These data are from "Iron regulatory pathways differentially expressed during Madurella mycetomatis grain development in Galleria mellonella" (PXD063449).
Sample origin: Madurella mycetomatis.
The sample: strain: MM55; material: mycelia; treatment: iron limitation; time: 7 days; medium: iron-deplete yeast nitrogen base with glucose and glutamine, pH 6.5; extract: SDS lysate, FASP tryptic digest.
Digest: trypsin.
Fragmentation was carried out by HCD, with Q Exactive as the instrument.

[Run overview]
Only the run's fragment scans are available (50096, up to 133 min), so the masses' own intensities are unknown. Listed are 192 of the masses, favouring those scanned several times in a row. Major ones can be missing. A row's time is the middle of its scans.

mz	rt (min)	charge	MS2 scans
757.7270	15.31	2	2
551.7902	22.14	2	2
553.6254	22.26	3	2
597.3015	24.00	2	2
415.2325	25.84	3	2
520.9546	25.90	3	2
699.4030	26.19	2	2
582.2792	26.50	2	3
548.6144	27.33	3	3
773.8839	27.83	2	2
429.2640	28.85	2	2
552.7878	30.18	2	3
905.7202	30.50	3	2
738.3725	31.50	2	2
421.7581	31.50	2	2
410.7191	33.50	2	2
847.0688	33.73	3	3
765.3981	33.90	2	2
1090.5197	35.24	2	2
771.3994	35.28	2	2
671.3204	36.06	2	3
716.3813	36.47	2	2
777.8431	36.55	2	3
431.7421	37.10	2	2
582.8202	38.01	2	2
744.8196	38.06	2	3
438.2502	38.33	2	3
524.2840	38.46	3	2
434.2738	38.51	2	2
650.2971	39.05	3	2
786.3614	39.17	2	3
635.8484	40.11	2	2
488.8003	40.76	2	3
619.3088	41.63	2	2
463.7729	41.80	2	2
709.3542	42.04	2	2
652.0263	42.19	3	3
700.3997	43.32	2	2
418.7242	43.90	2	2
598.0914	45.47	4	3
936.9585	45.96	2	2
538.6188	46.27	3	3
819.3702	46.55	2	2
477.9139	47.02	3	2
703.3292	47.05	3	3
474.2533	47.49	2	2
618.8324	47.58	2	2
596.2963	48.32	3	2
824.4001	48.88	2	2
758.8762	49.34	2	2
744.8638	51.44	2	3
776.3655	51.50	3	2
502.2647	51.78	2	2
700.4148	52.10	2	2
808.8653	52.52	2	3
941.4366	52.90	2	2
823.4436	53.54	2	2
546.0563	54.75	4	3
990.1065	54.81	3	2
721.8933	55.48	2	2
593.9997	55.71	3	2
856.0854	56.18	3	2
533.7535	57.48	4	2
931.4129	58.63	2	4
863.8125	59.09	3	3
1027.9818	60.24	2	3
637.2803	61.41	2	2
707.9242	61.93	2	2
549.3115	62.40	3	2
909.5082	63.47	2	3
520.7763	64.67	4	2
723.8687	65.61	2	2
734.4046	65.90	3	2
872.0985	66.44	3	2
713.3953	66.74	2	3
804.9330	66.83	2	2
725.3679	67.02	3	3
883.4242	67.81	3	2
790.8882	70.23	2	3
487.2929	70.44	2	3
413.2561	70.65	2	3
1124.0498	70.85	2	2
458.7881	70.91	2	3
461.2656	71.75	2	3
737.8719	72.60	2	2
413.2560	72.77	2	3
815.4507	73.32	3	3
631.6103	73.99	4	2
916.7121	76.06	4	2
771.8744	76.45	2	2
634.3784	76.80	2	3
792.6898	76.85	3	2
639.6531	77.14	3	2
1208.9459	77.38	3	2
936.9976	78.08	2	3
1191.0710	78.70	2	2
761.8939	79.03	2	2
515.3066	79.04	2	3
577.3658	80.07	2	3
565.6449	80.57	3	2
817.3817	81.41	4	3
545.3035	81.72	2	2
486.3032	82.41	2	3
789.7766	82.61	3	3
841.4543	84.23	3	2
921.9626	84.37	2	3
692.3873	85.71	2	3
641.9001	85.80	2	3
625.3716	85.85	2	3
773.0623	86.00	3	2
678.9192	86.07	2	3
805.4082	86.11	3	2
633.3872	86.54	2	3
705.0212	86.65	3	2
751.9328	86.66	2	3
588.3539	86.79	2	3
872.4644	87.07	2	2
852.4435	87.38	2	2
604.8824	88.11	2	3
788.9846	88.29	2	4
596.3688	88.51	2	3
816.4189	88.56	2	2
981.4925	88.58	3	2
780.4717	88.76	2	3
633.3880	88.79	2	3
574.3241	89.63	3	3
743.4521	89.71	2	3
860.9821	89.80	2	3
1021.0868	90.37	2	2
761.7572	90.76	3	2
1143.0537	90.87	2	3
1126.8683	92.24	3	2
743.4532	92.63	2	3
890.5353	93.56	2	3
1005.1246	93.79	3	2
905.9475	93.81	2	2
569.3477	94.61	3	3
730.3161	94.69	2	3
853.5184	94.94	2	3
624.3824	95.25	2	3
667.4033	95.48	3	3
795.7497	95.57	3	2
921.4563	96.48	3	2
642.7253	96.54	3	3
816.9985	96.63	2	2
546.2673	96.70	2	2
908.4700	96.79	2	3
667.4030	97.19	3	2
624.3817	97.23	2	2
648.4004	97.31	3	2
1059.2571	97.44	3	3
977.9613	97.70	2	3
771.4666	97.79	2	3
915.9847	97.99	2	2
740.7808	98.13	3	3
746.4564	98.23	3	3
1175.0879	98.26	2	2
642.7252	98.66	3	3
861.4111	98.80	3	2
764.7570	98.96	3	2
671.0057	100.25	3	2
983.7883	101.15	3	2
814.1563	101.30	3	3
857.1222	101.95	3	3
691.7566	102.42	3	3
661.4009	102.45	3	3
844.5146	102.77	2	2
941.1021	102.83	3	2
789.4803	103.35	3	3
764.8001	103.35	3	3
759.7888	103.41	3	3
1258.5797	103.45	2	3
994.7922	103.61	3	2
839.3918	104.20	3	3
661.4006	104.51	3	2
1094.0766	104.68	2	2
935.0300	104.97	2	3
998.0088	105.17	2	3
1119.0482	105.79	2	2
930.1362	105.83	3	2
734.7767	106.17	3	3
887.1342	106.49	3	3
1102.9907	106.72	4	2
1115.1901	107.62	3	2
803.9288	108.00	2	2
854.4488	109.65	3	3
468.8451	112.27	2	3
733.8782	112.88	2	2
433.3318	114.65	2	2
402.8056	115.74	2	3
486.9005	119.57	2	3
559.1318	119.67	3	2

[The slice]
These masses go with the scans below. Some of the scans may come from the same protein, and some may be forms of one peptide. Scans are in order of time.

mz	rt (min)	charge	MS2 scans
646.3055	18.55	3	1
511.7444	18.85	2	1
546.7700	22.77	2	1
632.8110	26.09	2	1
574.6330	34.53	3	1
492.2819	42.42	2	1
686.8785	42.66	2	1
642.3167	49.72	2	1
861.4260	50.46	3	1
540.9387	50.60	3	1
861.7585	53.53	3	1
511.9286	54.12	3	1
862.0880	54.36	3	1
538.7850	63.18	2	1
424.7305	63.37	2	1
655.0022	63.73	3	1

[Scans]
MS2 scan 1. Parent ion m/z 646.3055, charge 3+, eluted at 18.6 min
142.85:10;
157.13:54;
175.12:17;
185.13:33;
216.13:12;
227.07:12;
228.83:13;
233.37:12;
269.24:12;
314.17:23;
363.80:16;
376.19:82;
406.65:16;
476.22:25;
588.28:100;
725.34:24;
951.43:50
Matched peaks:
m/z 157.13: a2
m/z 175.12: y1
m/z 185.13: b2
m/z 216.13: int SK
m/z 314.17: b3
m/z 376.19: y4
m/z 476.22: y9^2
m/z 588.28: y6
m/z 725.34: y7
m/z 951.43: y9
Matches:
  AIEASKEDAAPEHPDGGSR (90%)

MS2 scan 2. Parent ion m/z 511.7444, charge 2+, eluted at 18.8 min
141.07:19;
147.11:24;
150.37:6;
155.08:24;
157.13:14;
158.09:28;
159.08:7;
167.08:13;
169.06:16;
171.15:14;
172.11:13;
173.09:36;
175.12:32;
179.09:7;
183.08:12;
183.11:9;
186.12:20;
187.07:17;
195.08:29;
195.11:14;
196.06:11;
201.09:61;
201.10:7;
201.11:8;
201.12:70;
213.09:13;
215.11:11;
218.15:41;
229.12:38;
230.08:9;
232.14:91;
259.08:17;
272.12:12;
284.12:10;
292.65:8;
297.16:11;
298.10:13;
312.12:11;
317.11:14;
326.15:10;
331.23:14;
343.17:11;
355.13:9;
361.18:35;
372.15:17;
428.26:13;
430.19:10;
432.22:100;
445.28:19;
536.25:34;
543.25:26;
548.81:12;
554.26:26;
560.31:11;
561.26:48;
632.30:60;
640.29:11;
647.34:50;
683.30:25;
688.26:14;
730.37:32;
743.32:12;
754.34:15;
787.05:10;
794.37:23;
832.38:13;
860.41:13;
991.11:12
Matched peaks:
m/z 147.11: y1
m/z 201.12: a2
m/z 218.15: y2
m/z 229.12: b2
m/z 317.11: int SDN
m/z 331.23: y3
m/z 428.26: y4-NH3
m/z 445.28: y4
m/z 560.31: y5
m/z 647.34: y6
m/z 730.37: y7-CH4SO
m/z 794.37: y7
Matches:
  VEM[+15.9949]SDNLAK (99%)

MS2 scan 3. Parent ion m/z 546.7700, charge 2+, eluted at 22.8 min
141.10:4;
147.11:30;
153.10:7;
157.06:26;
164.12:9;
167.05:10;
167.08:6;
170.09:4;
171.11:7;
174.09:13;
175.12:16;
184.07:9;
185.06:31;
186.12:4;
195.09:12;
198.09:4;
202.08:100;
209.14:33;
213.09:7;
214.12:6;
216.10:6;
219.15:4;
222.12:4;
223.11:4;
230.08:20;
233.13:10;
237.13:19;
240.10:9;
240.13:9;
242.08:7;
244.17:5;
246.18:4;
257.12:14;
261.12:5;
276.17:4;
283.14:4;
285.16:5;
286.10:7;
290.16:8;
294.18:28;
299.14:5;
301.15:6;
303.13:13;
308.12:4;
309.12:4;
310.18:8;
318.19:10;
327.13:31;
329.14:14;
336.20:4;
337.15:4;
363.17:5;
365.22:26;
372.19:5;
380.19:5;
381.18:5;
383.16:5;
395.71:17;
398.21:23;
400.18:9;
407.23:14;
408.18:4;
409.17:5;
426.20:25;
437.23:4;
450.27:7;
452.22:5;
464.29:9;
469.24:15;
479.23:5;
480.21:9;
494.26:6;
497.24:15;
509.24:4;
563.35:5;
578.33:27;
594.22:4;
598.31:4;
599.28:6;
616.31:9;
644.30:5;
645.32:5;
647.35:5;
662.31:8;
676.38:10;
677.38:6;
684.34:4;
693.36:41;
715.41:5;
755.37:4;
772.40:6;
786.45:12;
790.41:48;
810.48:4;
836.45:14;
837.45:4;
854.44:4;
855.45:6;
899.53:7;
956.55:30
Matched peaks:
m/z 147.11: y1
m/z 174.09: a2
m/z 184.07: b2-H2O
m/z 185.06: b2-NH3
m/z 202.08: b2
m/z 276.17: y2-H2O
m/z 285.16: int NVA
m/z 286.10: b3-NH3
m/z 294.18: y2
m/z 303.13: b3
m/z 327.13: int PN[+0.9840]N
m/z 329.14: int N[+0.9840]NV
m/z 365.22: y3
m/z 372.19: a4
m/z 383.16: b4-NH3
m/z 395.71: y7^2
m/z 400.18: b4
m/z 426.20: int PN[+0.9840]NV
m/z 437.23: y8-H2O^2
m/z 464.29: y4
m/z 497.24: int PN[+0.9840]NVA
m/z 578.33: y5
m/z 644.30: int PN[+0.9840]NVAF
m/z 693.36: y6
m/z 790.41: y7
Matches:
  SNTPN[+0.9840]NVAFK (95%)

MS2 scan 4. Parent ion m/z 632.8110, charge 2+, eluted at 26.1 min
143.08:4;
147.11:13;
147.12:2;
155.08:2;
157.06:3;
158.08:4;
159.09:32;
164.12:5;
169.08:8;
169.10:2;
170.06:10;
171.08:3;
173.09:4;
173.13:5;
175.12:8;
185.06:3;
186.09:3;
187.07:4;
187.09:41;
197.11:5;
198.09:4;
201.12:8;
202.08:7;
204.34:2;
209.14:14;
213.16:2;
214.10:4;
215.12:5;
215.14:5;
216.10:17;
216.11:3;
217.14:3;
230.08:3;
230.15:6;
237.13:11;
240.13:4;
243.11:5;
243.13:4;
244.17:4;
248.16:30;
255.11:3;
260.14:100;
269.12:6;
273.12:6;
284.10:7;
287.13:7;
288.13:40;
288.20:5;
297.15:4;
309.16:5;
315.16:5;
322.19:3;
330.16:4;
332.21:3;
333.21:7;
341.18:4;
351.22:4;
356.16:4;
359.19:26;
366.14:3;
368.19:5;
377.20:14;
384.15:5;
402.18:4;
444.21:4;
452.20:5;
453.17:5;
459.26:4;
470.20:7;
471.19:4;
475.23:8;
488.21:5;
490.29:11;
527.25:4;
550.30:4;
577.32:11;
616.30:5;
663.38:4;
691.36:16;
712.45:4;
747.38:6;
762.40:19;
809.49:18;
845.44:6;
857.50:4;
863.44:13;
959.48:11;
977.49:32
Matched peaks:
m/z 147.11: y1
m/z 155.08: int TA-H2O
m/z 159.09: imm(W)
m/z 173.09: int TA
m/z 173.13: int SL-CO
m/z 186.09: int AN
m/z 198.09: int NT-H2O
m/z 201.12: int SL
m/z 202.08: int NS
m/z 215.14: int LE-CO
m/z 216.10: int NT
m/z 230.15: y2-H2O
m/z 243.13: int LE
m/z 248.16: y2
m/z 255.11: int ANS-H2O
m/z 260.14: a2
m/z 269.12: int NTA-H2O
m/z 273.12: int ANS
m/z 287.13: int NTA
m/z 288.13: b2
m/z 297.15: int NSL-H2O
m/z 315.16: int NSL
m/z 330.16: int SLE
m/z 359.19: y3-H2O
m/z 377.20: y3
m/z 402.18: b3
m/z 444.21: int NSLE
m/z 490.29: y4
m/z 577.32: y5
m/z 691.36: y6
m/z 762.40: y7
m/z 845.44: y8-H2O
m/z 863.44: y8
m/z 959.48: y9-H2O
m/z 977.49: y9
Matches:
  TWNTANSLETK (99%)

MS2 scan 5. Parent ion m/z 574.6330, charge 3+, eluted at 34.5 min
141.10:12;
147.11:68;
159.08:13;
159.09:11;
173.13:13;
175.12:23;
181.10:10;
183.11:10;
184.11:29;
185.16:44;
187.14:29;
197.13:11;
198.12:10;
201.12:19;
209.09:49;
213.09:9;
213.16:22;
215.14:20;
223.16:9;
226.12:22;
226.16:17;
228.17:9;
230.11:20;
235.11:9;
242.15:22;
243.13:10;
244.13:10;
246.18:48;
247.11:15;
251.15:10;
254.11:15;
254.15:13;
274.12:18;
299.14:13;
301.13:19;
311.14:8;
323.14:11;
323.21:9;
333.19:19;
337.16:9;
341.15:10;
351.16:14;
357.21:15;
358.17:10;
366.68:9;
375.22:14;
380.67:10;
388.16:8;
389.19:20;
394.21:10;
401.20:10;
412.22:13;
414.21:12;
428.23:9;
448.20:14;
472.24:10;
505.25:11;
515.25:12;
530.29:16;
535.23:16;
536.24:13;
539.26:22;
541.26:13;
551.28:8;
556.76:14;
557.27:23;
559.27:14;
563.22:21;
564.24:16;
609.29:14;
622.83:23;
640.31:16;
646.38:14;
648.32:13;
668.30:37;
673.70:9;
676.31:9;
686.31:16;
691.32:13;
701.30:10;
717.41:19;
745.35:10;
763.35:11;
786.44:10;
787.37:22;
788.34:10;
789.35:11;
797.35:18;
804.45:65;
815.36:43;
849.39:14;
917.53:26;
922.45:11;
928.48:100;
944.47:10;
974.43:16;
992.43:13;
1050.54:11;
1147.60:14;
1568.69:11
Matched peaks:
m/z 147.11: y1
m/z 226.12: b2-NH3
m/z 228.17: y2-H2O
m/z 230.11: int AGT
m/z 246.18: y2
m/z 341.15: b3-NH3
m/z 357.21: y3-H2O
m/z 358.17: b3
m/z 375.22: y3
m/z 394.21: y8-NH3^2
m/z 401.20: int GTLE
m/z 414.21: int YHL
m/z 448.20: int FYH
m/z 505.25: b4
m/z 563.22: int DFYH
m/z 609.29: b11-NH3^2
m/z 640.31: a5
m/z 646.38: y6
m/z 668.30: b5
m/z 717.41: y7
m/z 786.44: y8-H2O
m/z 788.34: b6-NH3
m/z 804.45: y8
m/z 917.53: y9
Matches:
  NKDFYHLSAGTLEVK (99%)

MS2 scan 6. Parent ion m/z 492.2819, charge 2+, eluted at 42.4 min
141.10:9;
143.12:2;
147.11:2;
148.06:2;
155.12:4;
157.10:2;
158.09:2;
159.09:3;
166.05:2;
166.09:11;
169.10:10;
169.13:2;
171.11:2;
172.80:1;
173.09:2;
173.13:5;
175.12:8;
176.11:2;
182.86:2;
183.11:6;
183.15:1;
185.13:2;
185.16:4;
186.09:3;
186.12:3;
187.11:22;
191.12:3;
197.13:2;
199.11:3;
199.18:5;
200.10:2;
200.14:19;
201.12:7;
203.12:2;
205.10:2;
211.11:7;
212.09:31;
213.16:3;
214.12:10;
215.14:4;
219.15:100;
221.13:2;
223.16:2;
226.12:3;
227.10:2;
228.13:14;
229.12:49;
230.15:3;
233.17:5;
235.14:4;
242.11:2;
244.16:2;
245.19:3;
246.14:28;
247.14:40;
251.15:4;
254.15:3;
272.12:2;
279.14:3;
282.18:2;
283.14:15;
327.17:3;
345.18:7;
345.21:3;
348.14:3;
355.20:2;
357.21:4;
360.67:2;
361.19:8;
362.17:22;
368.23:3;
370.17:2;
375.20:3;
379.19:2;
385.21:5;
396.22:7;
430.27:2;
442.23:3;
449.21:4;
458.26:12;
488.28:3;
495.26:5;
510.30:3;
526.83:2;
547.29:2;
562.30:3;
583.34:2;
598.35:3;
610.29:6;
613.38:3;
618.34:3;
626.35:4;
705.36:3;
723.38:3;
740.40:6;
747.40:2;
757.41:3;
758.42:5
Matched peaks: no assignments
Matches: no reliable match

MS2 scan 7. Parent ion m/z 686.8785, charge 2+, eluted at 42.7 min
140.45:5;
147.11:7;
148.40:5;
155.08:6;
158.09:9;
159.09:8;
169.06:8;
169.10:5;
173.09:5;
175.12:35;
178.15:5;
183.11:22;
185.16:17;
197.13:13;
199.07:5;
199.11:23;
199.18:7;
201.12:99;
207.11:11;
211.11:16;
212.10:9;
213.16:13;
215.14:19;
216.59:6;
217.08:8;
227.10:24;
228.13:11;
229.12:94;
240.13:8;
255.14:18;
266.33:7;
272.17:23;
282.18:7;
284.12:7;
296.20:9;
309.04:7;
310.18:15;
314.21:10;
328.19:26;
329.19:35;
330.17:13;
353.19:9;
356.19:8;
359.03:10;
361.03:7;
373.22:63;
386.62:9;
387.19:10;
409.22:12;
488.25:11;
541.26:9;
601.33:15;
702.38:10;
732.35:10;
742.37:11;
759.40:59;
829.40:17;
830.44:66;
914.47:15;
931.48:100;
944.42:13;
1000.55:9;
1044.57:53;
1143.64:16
Matched peaks:
m/z 155.08: int TA-H2O
m/z 158.09: y1-NH3
m/z 173.09: int TA
m/z 175.12: y1
m/z 185.16: int VL-CO
m/z 197.13: int LT-H2O
m/z 199.07: int DT-H2O
m/z 199.11: int TP
m/z 201.12: a2
m/z 211.11: b2-H2O
m/z 213.16: int VL
m/z 215.14: int LT
m/z 217.08: int DT
m/z 229.12: b2
m/z 255.14: y2-NH3
m/z 272.17: y2
m/z 296.20: int VLT-H2O
m/z 310.18: b3-H2O
m/z 314.21: int VLT
m/z 328.19: b3
m/z 330.17: int TLD
m/z 356.19: y3-NH3
m/z 373.22: y3
m/z 488.25: y4
m/z 601.33: y5
m/z 702.38: y6
m/z 742.37: y7-NH3
m/z 759.40: y7
m/z 830.44: y8
m/z 931.48: y9
m/z 1044.57: y10
m/z 1143.64: y11
Matches:
  EVVLTAGTLDTPR at M+1 (90%)

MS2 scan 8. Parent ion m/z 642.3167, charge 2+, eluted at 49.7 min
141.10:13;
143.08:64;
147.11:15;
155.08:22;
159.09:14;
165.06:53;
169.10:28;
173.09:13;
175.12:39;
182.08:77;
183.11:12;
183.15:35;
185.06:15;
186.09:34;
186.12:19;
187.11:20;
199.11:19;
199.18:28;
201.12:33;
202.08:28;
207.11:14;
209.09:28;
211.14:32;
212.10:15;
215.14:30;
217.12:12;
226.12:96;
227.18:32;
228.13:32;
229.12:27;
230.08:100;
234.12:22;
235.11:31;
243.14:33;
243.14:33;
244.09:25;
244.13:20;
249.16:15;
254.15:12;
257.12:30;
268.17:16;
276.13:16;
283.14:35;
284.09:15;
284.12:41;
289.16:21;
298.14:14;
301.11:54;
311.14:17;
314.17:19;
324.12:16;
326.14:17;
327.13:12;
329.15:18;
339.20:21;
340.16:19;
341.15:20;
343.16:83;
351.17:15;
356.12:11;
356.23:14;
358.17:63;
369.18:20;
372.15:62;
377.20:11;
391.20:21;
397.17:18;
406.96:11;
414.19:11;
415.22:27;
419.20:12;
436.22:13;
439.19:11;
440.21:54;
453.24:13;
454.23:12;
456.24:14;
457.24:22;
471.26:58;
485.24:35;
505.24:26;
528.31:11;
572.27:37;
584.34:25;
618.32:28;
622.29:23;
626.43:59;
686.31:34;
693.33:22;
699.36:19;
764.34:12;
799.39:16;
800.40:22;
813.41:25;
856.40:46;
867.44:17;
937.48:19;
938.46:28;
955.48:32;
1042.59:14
Matched peaks:
m/z 143.08: b2
m/z 182.08: y1
m/z 257.12: b3
m/z 311.14: y2-H2O
m/z 329.15: y2
m/z 372.15: b4
m/z 391.20: y6-H2O^2
m/z 457.24: a5
m/z 485.24: b5
m/z 572.27: y4
m/z 686.31: y5
m/z 799.39: y6
m/z 937.48: b9-H2O
m/z 938.46: b9-NH3
m/z 955.48: b9
Matches:
  AANDLLNKDFY (99%)

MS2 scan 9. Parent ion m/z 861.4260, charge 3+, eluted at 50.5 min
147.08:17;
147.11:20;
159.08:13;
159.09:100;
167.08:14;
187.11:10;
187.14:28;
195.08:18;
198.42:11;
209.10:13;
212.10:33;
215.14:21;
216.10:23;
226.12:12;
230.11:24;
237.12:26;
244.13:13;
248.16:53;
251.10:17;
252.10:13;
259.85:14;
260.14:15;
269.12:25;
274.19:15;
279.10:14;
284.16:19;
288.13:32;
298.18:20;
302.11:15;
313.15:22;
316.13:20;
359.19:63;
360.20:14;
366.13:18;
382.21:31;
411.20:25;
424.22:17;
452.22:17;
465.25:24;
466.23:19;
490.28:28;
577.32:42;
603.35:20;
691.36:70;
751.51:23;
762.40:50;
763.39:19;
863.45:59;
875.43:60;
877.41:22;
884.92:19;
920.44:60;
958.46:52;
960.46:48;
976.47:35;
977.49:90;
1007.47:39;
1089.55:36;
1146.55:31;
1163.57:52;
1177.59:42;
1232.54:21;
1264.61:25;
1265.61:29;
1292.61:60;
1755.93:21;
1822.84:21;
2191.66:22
Compared with scan 4, this peptide measures about 1317.65 Da heavier. Recurring here: that scan's y1, y2, y4, y5, y6, y7, y8 and y9.
Matched peaks:
m/z 147.11: y1
m/z 159.09: imm(W)
m/z 187.14: int LT-CO
m/z 212.10: int PN
m/z 215.14: int LT
m/z 216.10: int NT
m/z 230.11: int TQ
m/z 244.13: int DK
m/z 248.16: y2
m/z 251.10: b2
m/z 260.14: int TW-CO
m/z 288.13: int TW
m/z 359.19: y3-H2O
m/z 366.13: b3
m/z 382.21: int PNGL
m/z 490.28: y4
m/z 577.32: y5
m/z 691.36: y6
m/z 762.40: y7
m/z 863.45: y8
m/z 875.43: b8
m/z 958.46: b9-H2O
m/z 960.46: y9-NH3
m/z 976.47: b9
m/z 977.49: y9
m/z 1089.55: b10
m/z 1146.55: y10-NH3
m/z 1163.57: y10
m/z 1264.61: y11
m/z 1265.61: y11+i
Matches:
  YSDKPNGLTLTQTWNTANSLETK (99%)
Apparently also in the isolation window: GPNYDGLSPEELYNR, 2+, precursor 862.40. Ions: b3 269.12, y3 452.22, y7 920.44, y8 1007.47, y10 1177.59, y11 1292.61

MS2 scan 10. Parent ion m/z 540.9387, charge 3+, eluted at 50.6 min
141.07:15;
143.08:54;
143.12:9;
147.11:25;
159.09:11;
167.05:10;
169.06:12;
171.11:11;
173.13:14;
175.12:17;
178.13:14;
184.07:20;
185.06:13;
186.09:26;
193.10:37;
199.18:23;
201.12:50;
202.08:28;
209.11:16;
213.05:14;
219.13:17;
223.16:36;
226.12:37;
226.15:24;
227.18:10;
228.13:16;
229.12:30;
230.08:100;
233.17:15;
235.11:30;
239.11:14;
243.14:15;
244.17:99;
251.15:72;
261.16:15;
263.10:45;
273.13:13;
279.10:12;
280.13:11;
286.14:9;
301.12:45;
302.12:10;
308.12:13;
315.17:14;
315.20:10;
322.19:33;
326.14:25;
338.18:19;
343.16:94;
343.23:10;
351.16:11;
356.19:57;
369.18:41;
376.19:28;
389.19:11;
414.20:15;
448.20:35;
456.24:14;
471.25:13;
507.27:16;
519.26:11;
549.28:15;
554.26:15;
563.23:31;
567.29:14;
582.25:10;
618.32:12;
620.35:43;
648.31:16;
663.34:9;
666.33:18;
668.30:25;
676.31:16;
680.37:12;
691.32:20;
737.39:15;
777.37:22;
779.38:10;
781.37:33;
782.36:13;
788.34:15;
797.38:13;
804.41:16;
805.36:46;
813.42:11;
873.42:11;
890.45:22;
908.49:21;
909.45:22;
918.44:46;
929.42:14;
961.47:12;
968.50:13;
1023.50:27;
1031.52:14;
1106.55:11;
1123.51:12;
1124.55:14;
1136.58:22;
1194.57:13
Relative to scan 8, the neutral mass is about 337.18 Da heavier. Shared peaks include scan 8's b2. Moved by the same mass: scan 8's y1 to 519.26 (y4 here), y2 to 666.33 (y5 here), y4 to 909.45 (y7 here), y5 to 1023.50 (y8 here), y6 to 1136.58 (y9 here).
Matched peaks:
m/z 143.08: b2
m/z 201.12: y2-H2O
m/z 219.13: y2
m/z 239.11: b3-H2O
m/z 338.18: y3-H2O
m/z 356.19: y3
m/z 519.26: y4
m/z 648.31: y5-H2O
m/z 666.33: y5
m/z 909.45: y7
m/z 1023.50: y8
m/z 1136.58: y9
Matches:
  AANDLLNKDFYHLS (90%)

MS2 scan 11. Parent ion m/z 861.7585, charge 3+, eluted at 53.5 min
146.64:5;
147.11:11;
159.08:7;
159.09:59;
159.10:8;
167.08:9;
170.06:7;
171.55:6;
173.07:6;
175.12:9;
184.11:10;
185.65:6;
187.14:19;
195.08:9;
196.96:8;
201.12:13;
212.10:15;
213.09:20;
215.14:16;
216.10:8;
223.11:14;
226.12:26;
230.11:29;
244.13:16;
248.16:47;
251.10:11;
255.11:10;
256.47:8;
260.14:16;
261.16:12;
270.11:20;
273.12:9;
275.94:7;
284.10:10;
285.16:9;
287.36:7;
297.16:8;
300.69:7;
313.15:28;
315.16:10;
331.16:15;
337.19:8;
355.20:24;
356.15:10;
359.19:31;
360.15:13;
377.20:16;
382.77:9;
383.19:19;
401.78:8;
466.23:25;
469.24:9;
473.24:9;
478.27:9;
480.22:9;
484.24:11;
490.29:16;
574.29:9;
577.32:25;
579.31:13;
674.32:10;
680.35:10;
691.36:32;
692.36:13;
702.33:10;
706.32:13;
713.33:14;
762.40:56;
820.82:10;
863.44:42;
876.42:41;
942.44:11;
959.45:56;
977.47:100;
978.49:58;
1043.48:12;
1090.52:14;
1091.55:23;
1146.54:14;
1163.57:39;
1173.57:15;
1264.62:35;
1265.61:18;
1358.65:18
Compared with scan 9, this peptide measures about 1.00 Da heavier. Shared peaks include scan 9's y2, y4, y5, y6, y7, y8, y10 and y11. Shifted by that mass: that scan's b8 to 876.42, b9 to 977.47.
Matched peaks:
m/z 147.11: y1
m/z 159.09: imm(W)
m/z 187.14: int LT-CO
m/z 201.12: int SL
m/z 212.10: int TQ-H2O
m/z 213.09: int PN[+0.9840]
m/z 215.14: int LT
m/z 216.10: int NT
m/z 223.11: a2
m/z 230.11: int TQ
m/z 244.13: int DK
m/z 248.16: y2
m/z 251.10: b2
m/z 255.11: int ANS-H2O
m/z 270.11: int PN[+0.9840]G
m/z 273.12: int ANS
m/z 313.15: int SDK-H2O
m/z 331.16: int SDK
m/z 359.19: y3-H2O
m/z 377.20: y3
m/z 383.19: int PN[+0.9840]GL
m/z 480.22: b9-H2O^2
m/z 484.24: int PN[+0.9840]GLT
m/z 490.29: y4
m/z 577.32: y5
m/z 674.32: y6-NH3
m/z 691.36: y6
m/z 702.33: b13-NH3^2
m/z 762.40: y7
m/z 863.44: y8
m/z 876.42: b8
m/z 959.45: b9-H2O
m/z 977.47: b9
m/z 1090.52: b10
m/z 1146.54: y10-NH3
m/z 1163.57: y10
m/z 1173.57: b11-H2O
m/z 1264.62: y11
Matches:
  YSDKPN[+0.9840]GLTLTQTWNTANSLETK (90%)

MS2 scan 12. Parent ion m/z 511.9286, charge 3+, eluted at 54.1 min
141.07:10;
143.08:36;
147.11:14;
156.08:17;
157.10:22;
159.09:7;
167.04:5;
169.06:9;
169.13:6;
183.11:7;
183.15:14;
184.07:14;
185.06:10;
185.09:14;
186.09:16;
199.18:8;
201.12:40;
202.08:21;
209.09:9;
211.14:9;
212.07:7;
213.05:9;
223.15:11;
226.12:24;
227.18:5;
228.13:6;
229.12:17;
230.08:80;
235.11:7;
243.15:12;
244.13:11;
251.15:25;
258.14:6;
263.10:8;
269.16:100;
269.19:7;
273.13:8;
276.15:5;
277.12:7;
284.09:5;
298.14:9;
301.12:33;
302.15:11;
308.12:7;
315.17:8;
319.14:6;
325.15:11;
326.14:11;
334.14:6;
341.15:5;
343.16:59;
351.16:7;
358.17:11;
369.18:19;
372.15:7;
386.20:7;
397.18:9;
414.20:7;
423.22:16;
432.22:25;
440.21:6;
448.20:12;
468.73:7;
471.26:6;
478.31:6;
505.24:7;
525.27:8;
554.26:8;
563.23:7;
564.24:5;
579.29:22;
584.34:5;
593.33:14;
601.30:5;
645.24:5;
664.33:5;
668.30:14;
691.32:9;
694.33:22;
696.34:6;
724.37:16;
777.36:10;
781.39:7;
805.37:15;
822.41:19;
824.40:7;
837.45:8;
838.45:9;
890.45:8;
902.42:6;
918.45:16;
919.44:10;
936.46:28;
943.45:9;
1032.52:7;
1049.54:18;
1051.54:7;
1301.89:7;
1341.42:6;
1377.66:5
Compared with scan 10, the neutral mass is about 87.03 Da lighter. Shared peaks include scan 10's b2. Shifted by that mass: that scan's y3 to 269.16 (y2 here), y4 to 432.22 (y3 here), y5 to 579.29 (y4 here), y7 to 822.41 (y6 here), y8 to 936.46 (y7 here).
Matched peaks:
m/z 143.08: b2
m/z 251.15: y2-H2O
m/z 269.16: y2
m/z 301.12: int AND
m/z 343.16: int NDL
m/z 358.17: int NKD
m/z 372.15: b4
m/z 432.22: y3
m/z 448.20: int FYH
m/z 468.73: y7^2
m/z 505.24: int NKDF
m/z 525.27: y8^2
m/z 554.26: int KDFY
m/z 563.23: int DFYH
m/z 579.29: y4
m/z 694.33: y5
m/z 822.41: y6
m/z 918.45: y7-H2O
m/z 936.46: y7
m/z 1032.52: y8-NH3
m/z 1049.54: y8
Matches:
  AANDLLNKDFYHL (99%)

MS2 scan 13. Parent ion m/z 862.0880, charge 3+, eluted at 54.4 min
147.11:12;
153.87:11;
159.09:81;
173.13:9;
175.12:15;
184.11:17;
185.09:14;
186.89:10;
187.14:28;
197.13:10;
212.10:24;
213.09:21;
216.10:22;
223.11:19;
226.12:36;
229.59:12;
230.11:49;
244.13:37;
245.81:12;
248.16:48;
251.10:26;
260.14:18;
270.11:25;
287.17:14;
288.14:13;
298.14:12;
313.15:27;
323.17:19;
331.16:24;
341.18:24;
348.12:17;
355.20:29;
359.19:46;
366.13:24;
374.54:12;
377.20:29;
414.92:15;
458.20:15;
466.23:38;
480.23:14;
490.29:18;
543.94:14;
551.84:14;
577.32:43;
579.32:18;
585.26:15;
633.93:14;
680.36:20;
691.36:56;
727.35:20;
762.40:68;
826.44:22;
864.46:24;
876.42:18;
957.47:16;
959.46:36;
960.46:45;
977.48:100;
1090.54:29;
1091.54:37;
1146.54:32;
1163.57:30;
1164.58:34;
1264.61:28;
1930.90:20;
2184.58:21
Matched peaks:
m/z 147.11: y1
m/z 159.09: imm(W)
m/z 185.09: int PN[+0.9840]-CO
m/z 212.10: int TQ-H2O
m/z 213.09: int PN[+0.9840]
m/z 216.10: int NT
m/z 223.11: a2
m/z 230.11: int TQ
m/z 244.13: int DK
m/z 248.16: y2
m/z 251.10: b2
m/z 260.14: int TW-CO
m/z 270.11: int PN[+0.9840]G
m/z 288.14: int TW
m/z 313.15: int SDK-H2O
m/z 331.16: int SDK
m/z 341.18: int DKP
m/z 348.12: b3-H2O
m/z 359.19: y3-H2O
m/z 366.13: b3
m/z 377.20: y3
m/z 480.23: b9-H2O^2
m/z 490.29: y4
m/z 577.32: y5
m/z 691.36: y6
m/z 762.40: y7
m/z 876.42: b8
m/z 960.46: y9-NH3
m/z 1090.54: b10
m/z 1091.54: b10+i
m/z 1146.54: y10-NH3
m/z 1163.57: y10
m/z 1264.61: y11
Matches:
  YSDKPN[+0.9840]GLTLTQTWNTANSLETK at M+1 (90%)

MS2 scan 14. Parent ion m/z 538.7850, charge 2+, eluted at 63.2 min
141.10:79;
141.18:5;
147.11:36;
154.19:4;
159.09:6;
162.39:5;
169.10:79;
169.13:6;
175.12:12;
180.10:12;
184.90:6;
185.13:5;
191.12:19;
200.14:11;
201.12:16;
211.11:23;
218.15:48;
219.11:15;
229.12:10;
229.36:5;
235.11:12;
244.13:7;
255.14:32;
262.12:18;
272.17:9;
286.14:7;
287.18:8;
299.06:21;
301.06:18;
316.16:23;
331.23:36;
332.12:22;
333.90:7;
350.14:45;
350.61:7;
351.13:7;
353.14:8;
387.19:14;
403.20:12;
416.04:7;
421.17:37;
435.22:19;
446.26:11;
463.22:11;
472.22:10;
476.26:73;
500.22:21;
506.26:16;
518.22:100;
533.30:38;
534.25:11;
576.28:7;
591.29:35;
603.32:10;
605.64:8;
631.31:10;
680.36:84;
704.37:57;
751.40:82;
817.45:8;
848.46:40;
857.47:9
Matched peaks:
m/z 147.11: y1
m/z 200.14: y2-H2O
m/z 201.12: a2
m/z 211.11: b2-H2O
m/z 218.15: y2
m/z 229.12: b2
m/z 316.16: int PAF
m/z 331.23: y3
m/z 332.12: int FSD-H2O
m/z 350.14: int FSD
m/z 387.19: int SDIA
m/z 421.17: int AFSD
m/z 446.26: y4
m/z 463.22: int FSDI
m/z 518.22: int PAFSD
m/z 533.30: y5
m/z 603.32: a6
m/z 631.31: b6
m/z 680.36: y6
m/z 751.40: y7
m/z 848.46: y8
Matches:
  [+42.0106]-SVPAFSDIAK (99%)

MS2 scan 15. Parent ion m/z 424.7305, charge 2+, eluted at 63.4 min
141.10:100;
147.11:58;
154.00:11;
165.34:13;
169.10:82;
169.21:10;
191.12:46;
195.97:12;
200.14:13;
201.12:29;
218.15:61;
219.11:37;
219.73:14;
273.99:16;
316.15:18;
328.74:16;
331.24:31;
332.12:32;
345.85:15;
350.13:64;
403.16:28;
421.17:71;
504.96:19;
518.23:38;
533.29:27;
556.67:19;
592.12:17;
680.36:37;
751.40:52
Compared with scan 14, this peptide measures about 228.11 Da lighter. Recurring here: scan 14's y1, y2, y3, y5, y6 and y7.
Matched peaks:
m/z 141.10: a2
m/z 147.11: y1
m/z 169.10: b2
m/z 191.12: int AF-CO
m/z 201.12: y2-NH3
m/z 218.15: y2
m/z 219.11: int AF
m/z 316.15: int SDI
m/z 331.24: y3
m/z 332.12: int FSD-H2O
m/z 350.13: int FSD
m/z 421.17: int AFSD
m/z 518.23: b5
m/z 533.29: y5
m/z 680.36: y6
m/z 751.40: y7
Matches:
  PAFSDIAK (99%)

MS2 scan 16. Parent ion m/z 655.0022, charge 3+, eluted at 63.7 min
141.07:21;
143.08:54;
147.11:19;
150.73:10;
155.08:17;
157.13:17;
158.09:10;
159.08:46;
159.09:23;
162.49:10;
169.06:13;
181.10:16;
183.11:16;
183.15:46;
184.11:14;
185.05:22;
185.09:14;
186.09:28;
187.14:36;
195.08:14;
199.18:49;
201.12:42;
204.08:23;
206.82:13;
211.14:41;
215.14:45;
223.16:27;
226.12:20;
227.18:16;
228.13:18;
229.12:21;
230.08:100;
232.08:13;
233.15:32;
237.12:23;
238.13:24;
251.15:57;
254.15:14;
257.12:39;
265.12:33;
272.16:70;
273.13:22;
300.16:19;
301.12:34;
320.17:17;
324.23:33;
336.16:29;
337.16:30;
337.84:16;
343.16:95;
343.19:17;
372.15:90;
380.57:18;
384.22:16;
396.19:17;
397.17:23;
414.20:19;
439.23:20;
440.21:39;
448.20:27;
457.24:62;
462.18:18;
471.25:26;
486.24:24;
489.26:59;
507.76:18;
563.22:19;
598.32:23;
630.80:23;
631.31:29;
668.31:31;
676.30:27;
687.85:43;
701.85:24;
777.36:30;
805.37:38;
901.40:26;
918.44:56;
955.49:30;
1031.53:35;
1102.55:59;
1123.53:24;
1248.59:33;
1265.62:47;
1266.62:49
Compared with scan 12, the neutral mass is about 429.22 Da heavier. The peaks in common include that scan's b2 and b4. Moved by the same mass: scan 12's y5 to 1123.53 (y10 here).
Matched peaks:
m/z 143.08: b2
m/z 215.14: y2-H2O
m/z 233.15: y2
m/z 257.12: b3
m/z 272.16: y3-H2O
m/z 301.12: int AND
m/z 343.16: int NDL
m/z 343.19: y4-H2O
m/z 372.15: b4
m/z 414.20: int ANDL
m/z 448.20: int FYH
m/z 471.25: int LNKD
m/z 563.22: int DFYH
m/z 598.32: b6
m/z 701.85: b12^2
m/z 955.49: b9
m/z 1102.55: b10
m/z 1123.53: y10
m/z 1248.59: b11-NH3
m/z 1265.62: b11
m/z 1266.62: b11+i
Matches:
  AANDLLNKDFYHLSAGTL (99%)

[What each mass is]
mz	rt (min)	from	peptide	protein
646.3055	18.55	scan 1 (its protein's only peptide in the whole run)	AIEASKEDAAPEHPDGGSR	Histone deacetylase complex subunit cti6 (A0A175WB86) (rests on one peptide)
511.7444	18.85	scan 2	VEM[+15.9949]SDNLAK	Mitochondrial outer membrane protein porin (A0A175VWW7)
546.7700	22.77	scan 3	SNTPN[+0.9840]NVAFK	Mitochondrial outer membrane protein porin (A0A175VWW7)
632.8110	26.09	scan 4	TWNTANSLETK	Mitochondrial outer membrane protein porin (A0A175VWW7)
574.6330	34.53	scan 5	NKDFYHLSAGTLEVK	Mitochondrial outer membrane protein porin (A0A175VWW7)
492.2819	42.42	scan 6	unassigned	-
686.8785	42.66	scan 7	EVVLTAGTLDTPR at M+1	-
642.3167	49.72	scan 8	AANDLLNKDFY	Mitochondrial outer membrane protein porin (A0A175VWW7)
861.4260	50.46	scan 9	YSDKPNGLTLTQTWNTANSLETK	Mitochondrial outer membrane protein porin (A0A175VWW7)
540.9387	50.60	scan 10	AANDLLNKDFYHLS	Mitochondrial outer membrane protein porin (A0A175VWW7)
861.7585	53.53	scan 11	YSDKPN[+0.9840]GLTLTQTWNTANSLETK	Mitochondrial outer membrane protein porin (A0A175VWW7)
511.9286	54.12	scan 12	AANDLLNKDFYHL	Mitochondrial outer membrane protein porin (A0A175VWW7)
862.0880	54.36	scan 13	YSDKPN[+0.9840]GLTLTQTWNTANSLETK at M+1	Mitochondrial outer membrane protein porin (A0A175VWW7)
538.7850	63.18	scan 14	[+42.0106]-SVPAFSDIAK	Mitochondrial outer membrane protein porin (A0A175VWW7)
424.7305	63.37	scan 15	PAFSDIAK	Mitochondrial outer membrane protein porin (A0A175VWW7)
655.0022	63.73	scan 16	AANDLLNKDFYHLSAGTL	Mitochondrial outer membrane protein porin (A0A175VWW7)

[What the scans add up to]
- Scans 2, 3, 4, 5, 8, 9, 10, 11, 12, 13, 14, 15 and 16: 11 peptides of Mitochondrial outer membrane protein porin (MMYC01_203159, A0A175VWW7). These scans cover residues 2-42 and 61-92 of its 283 residues.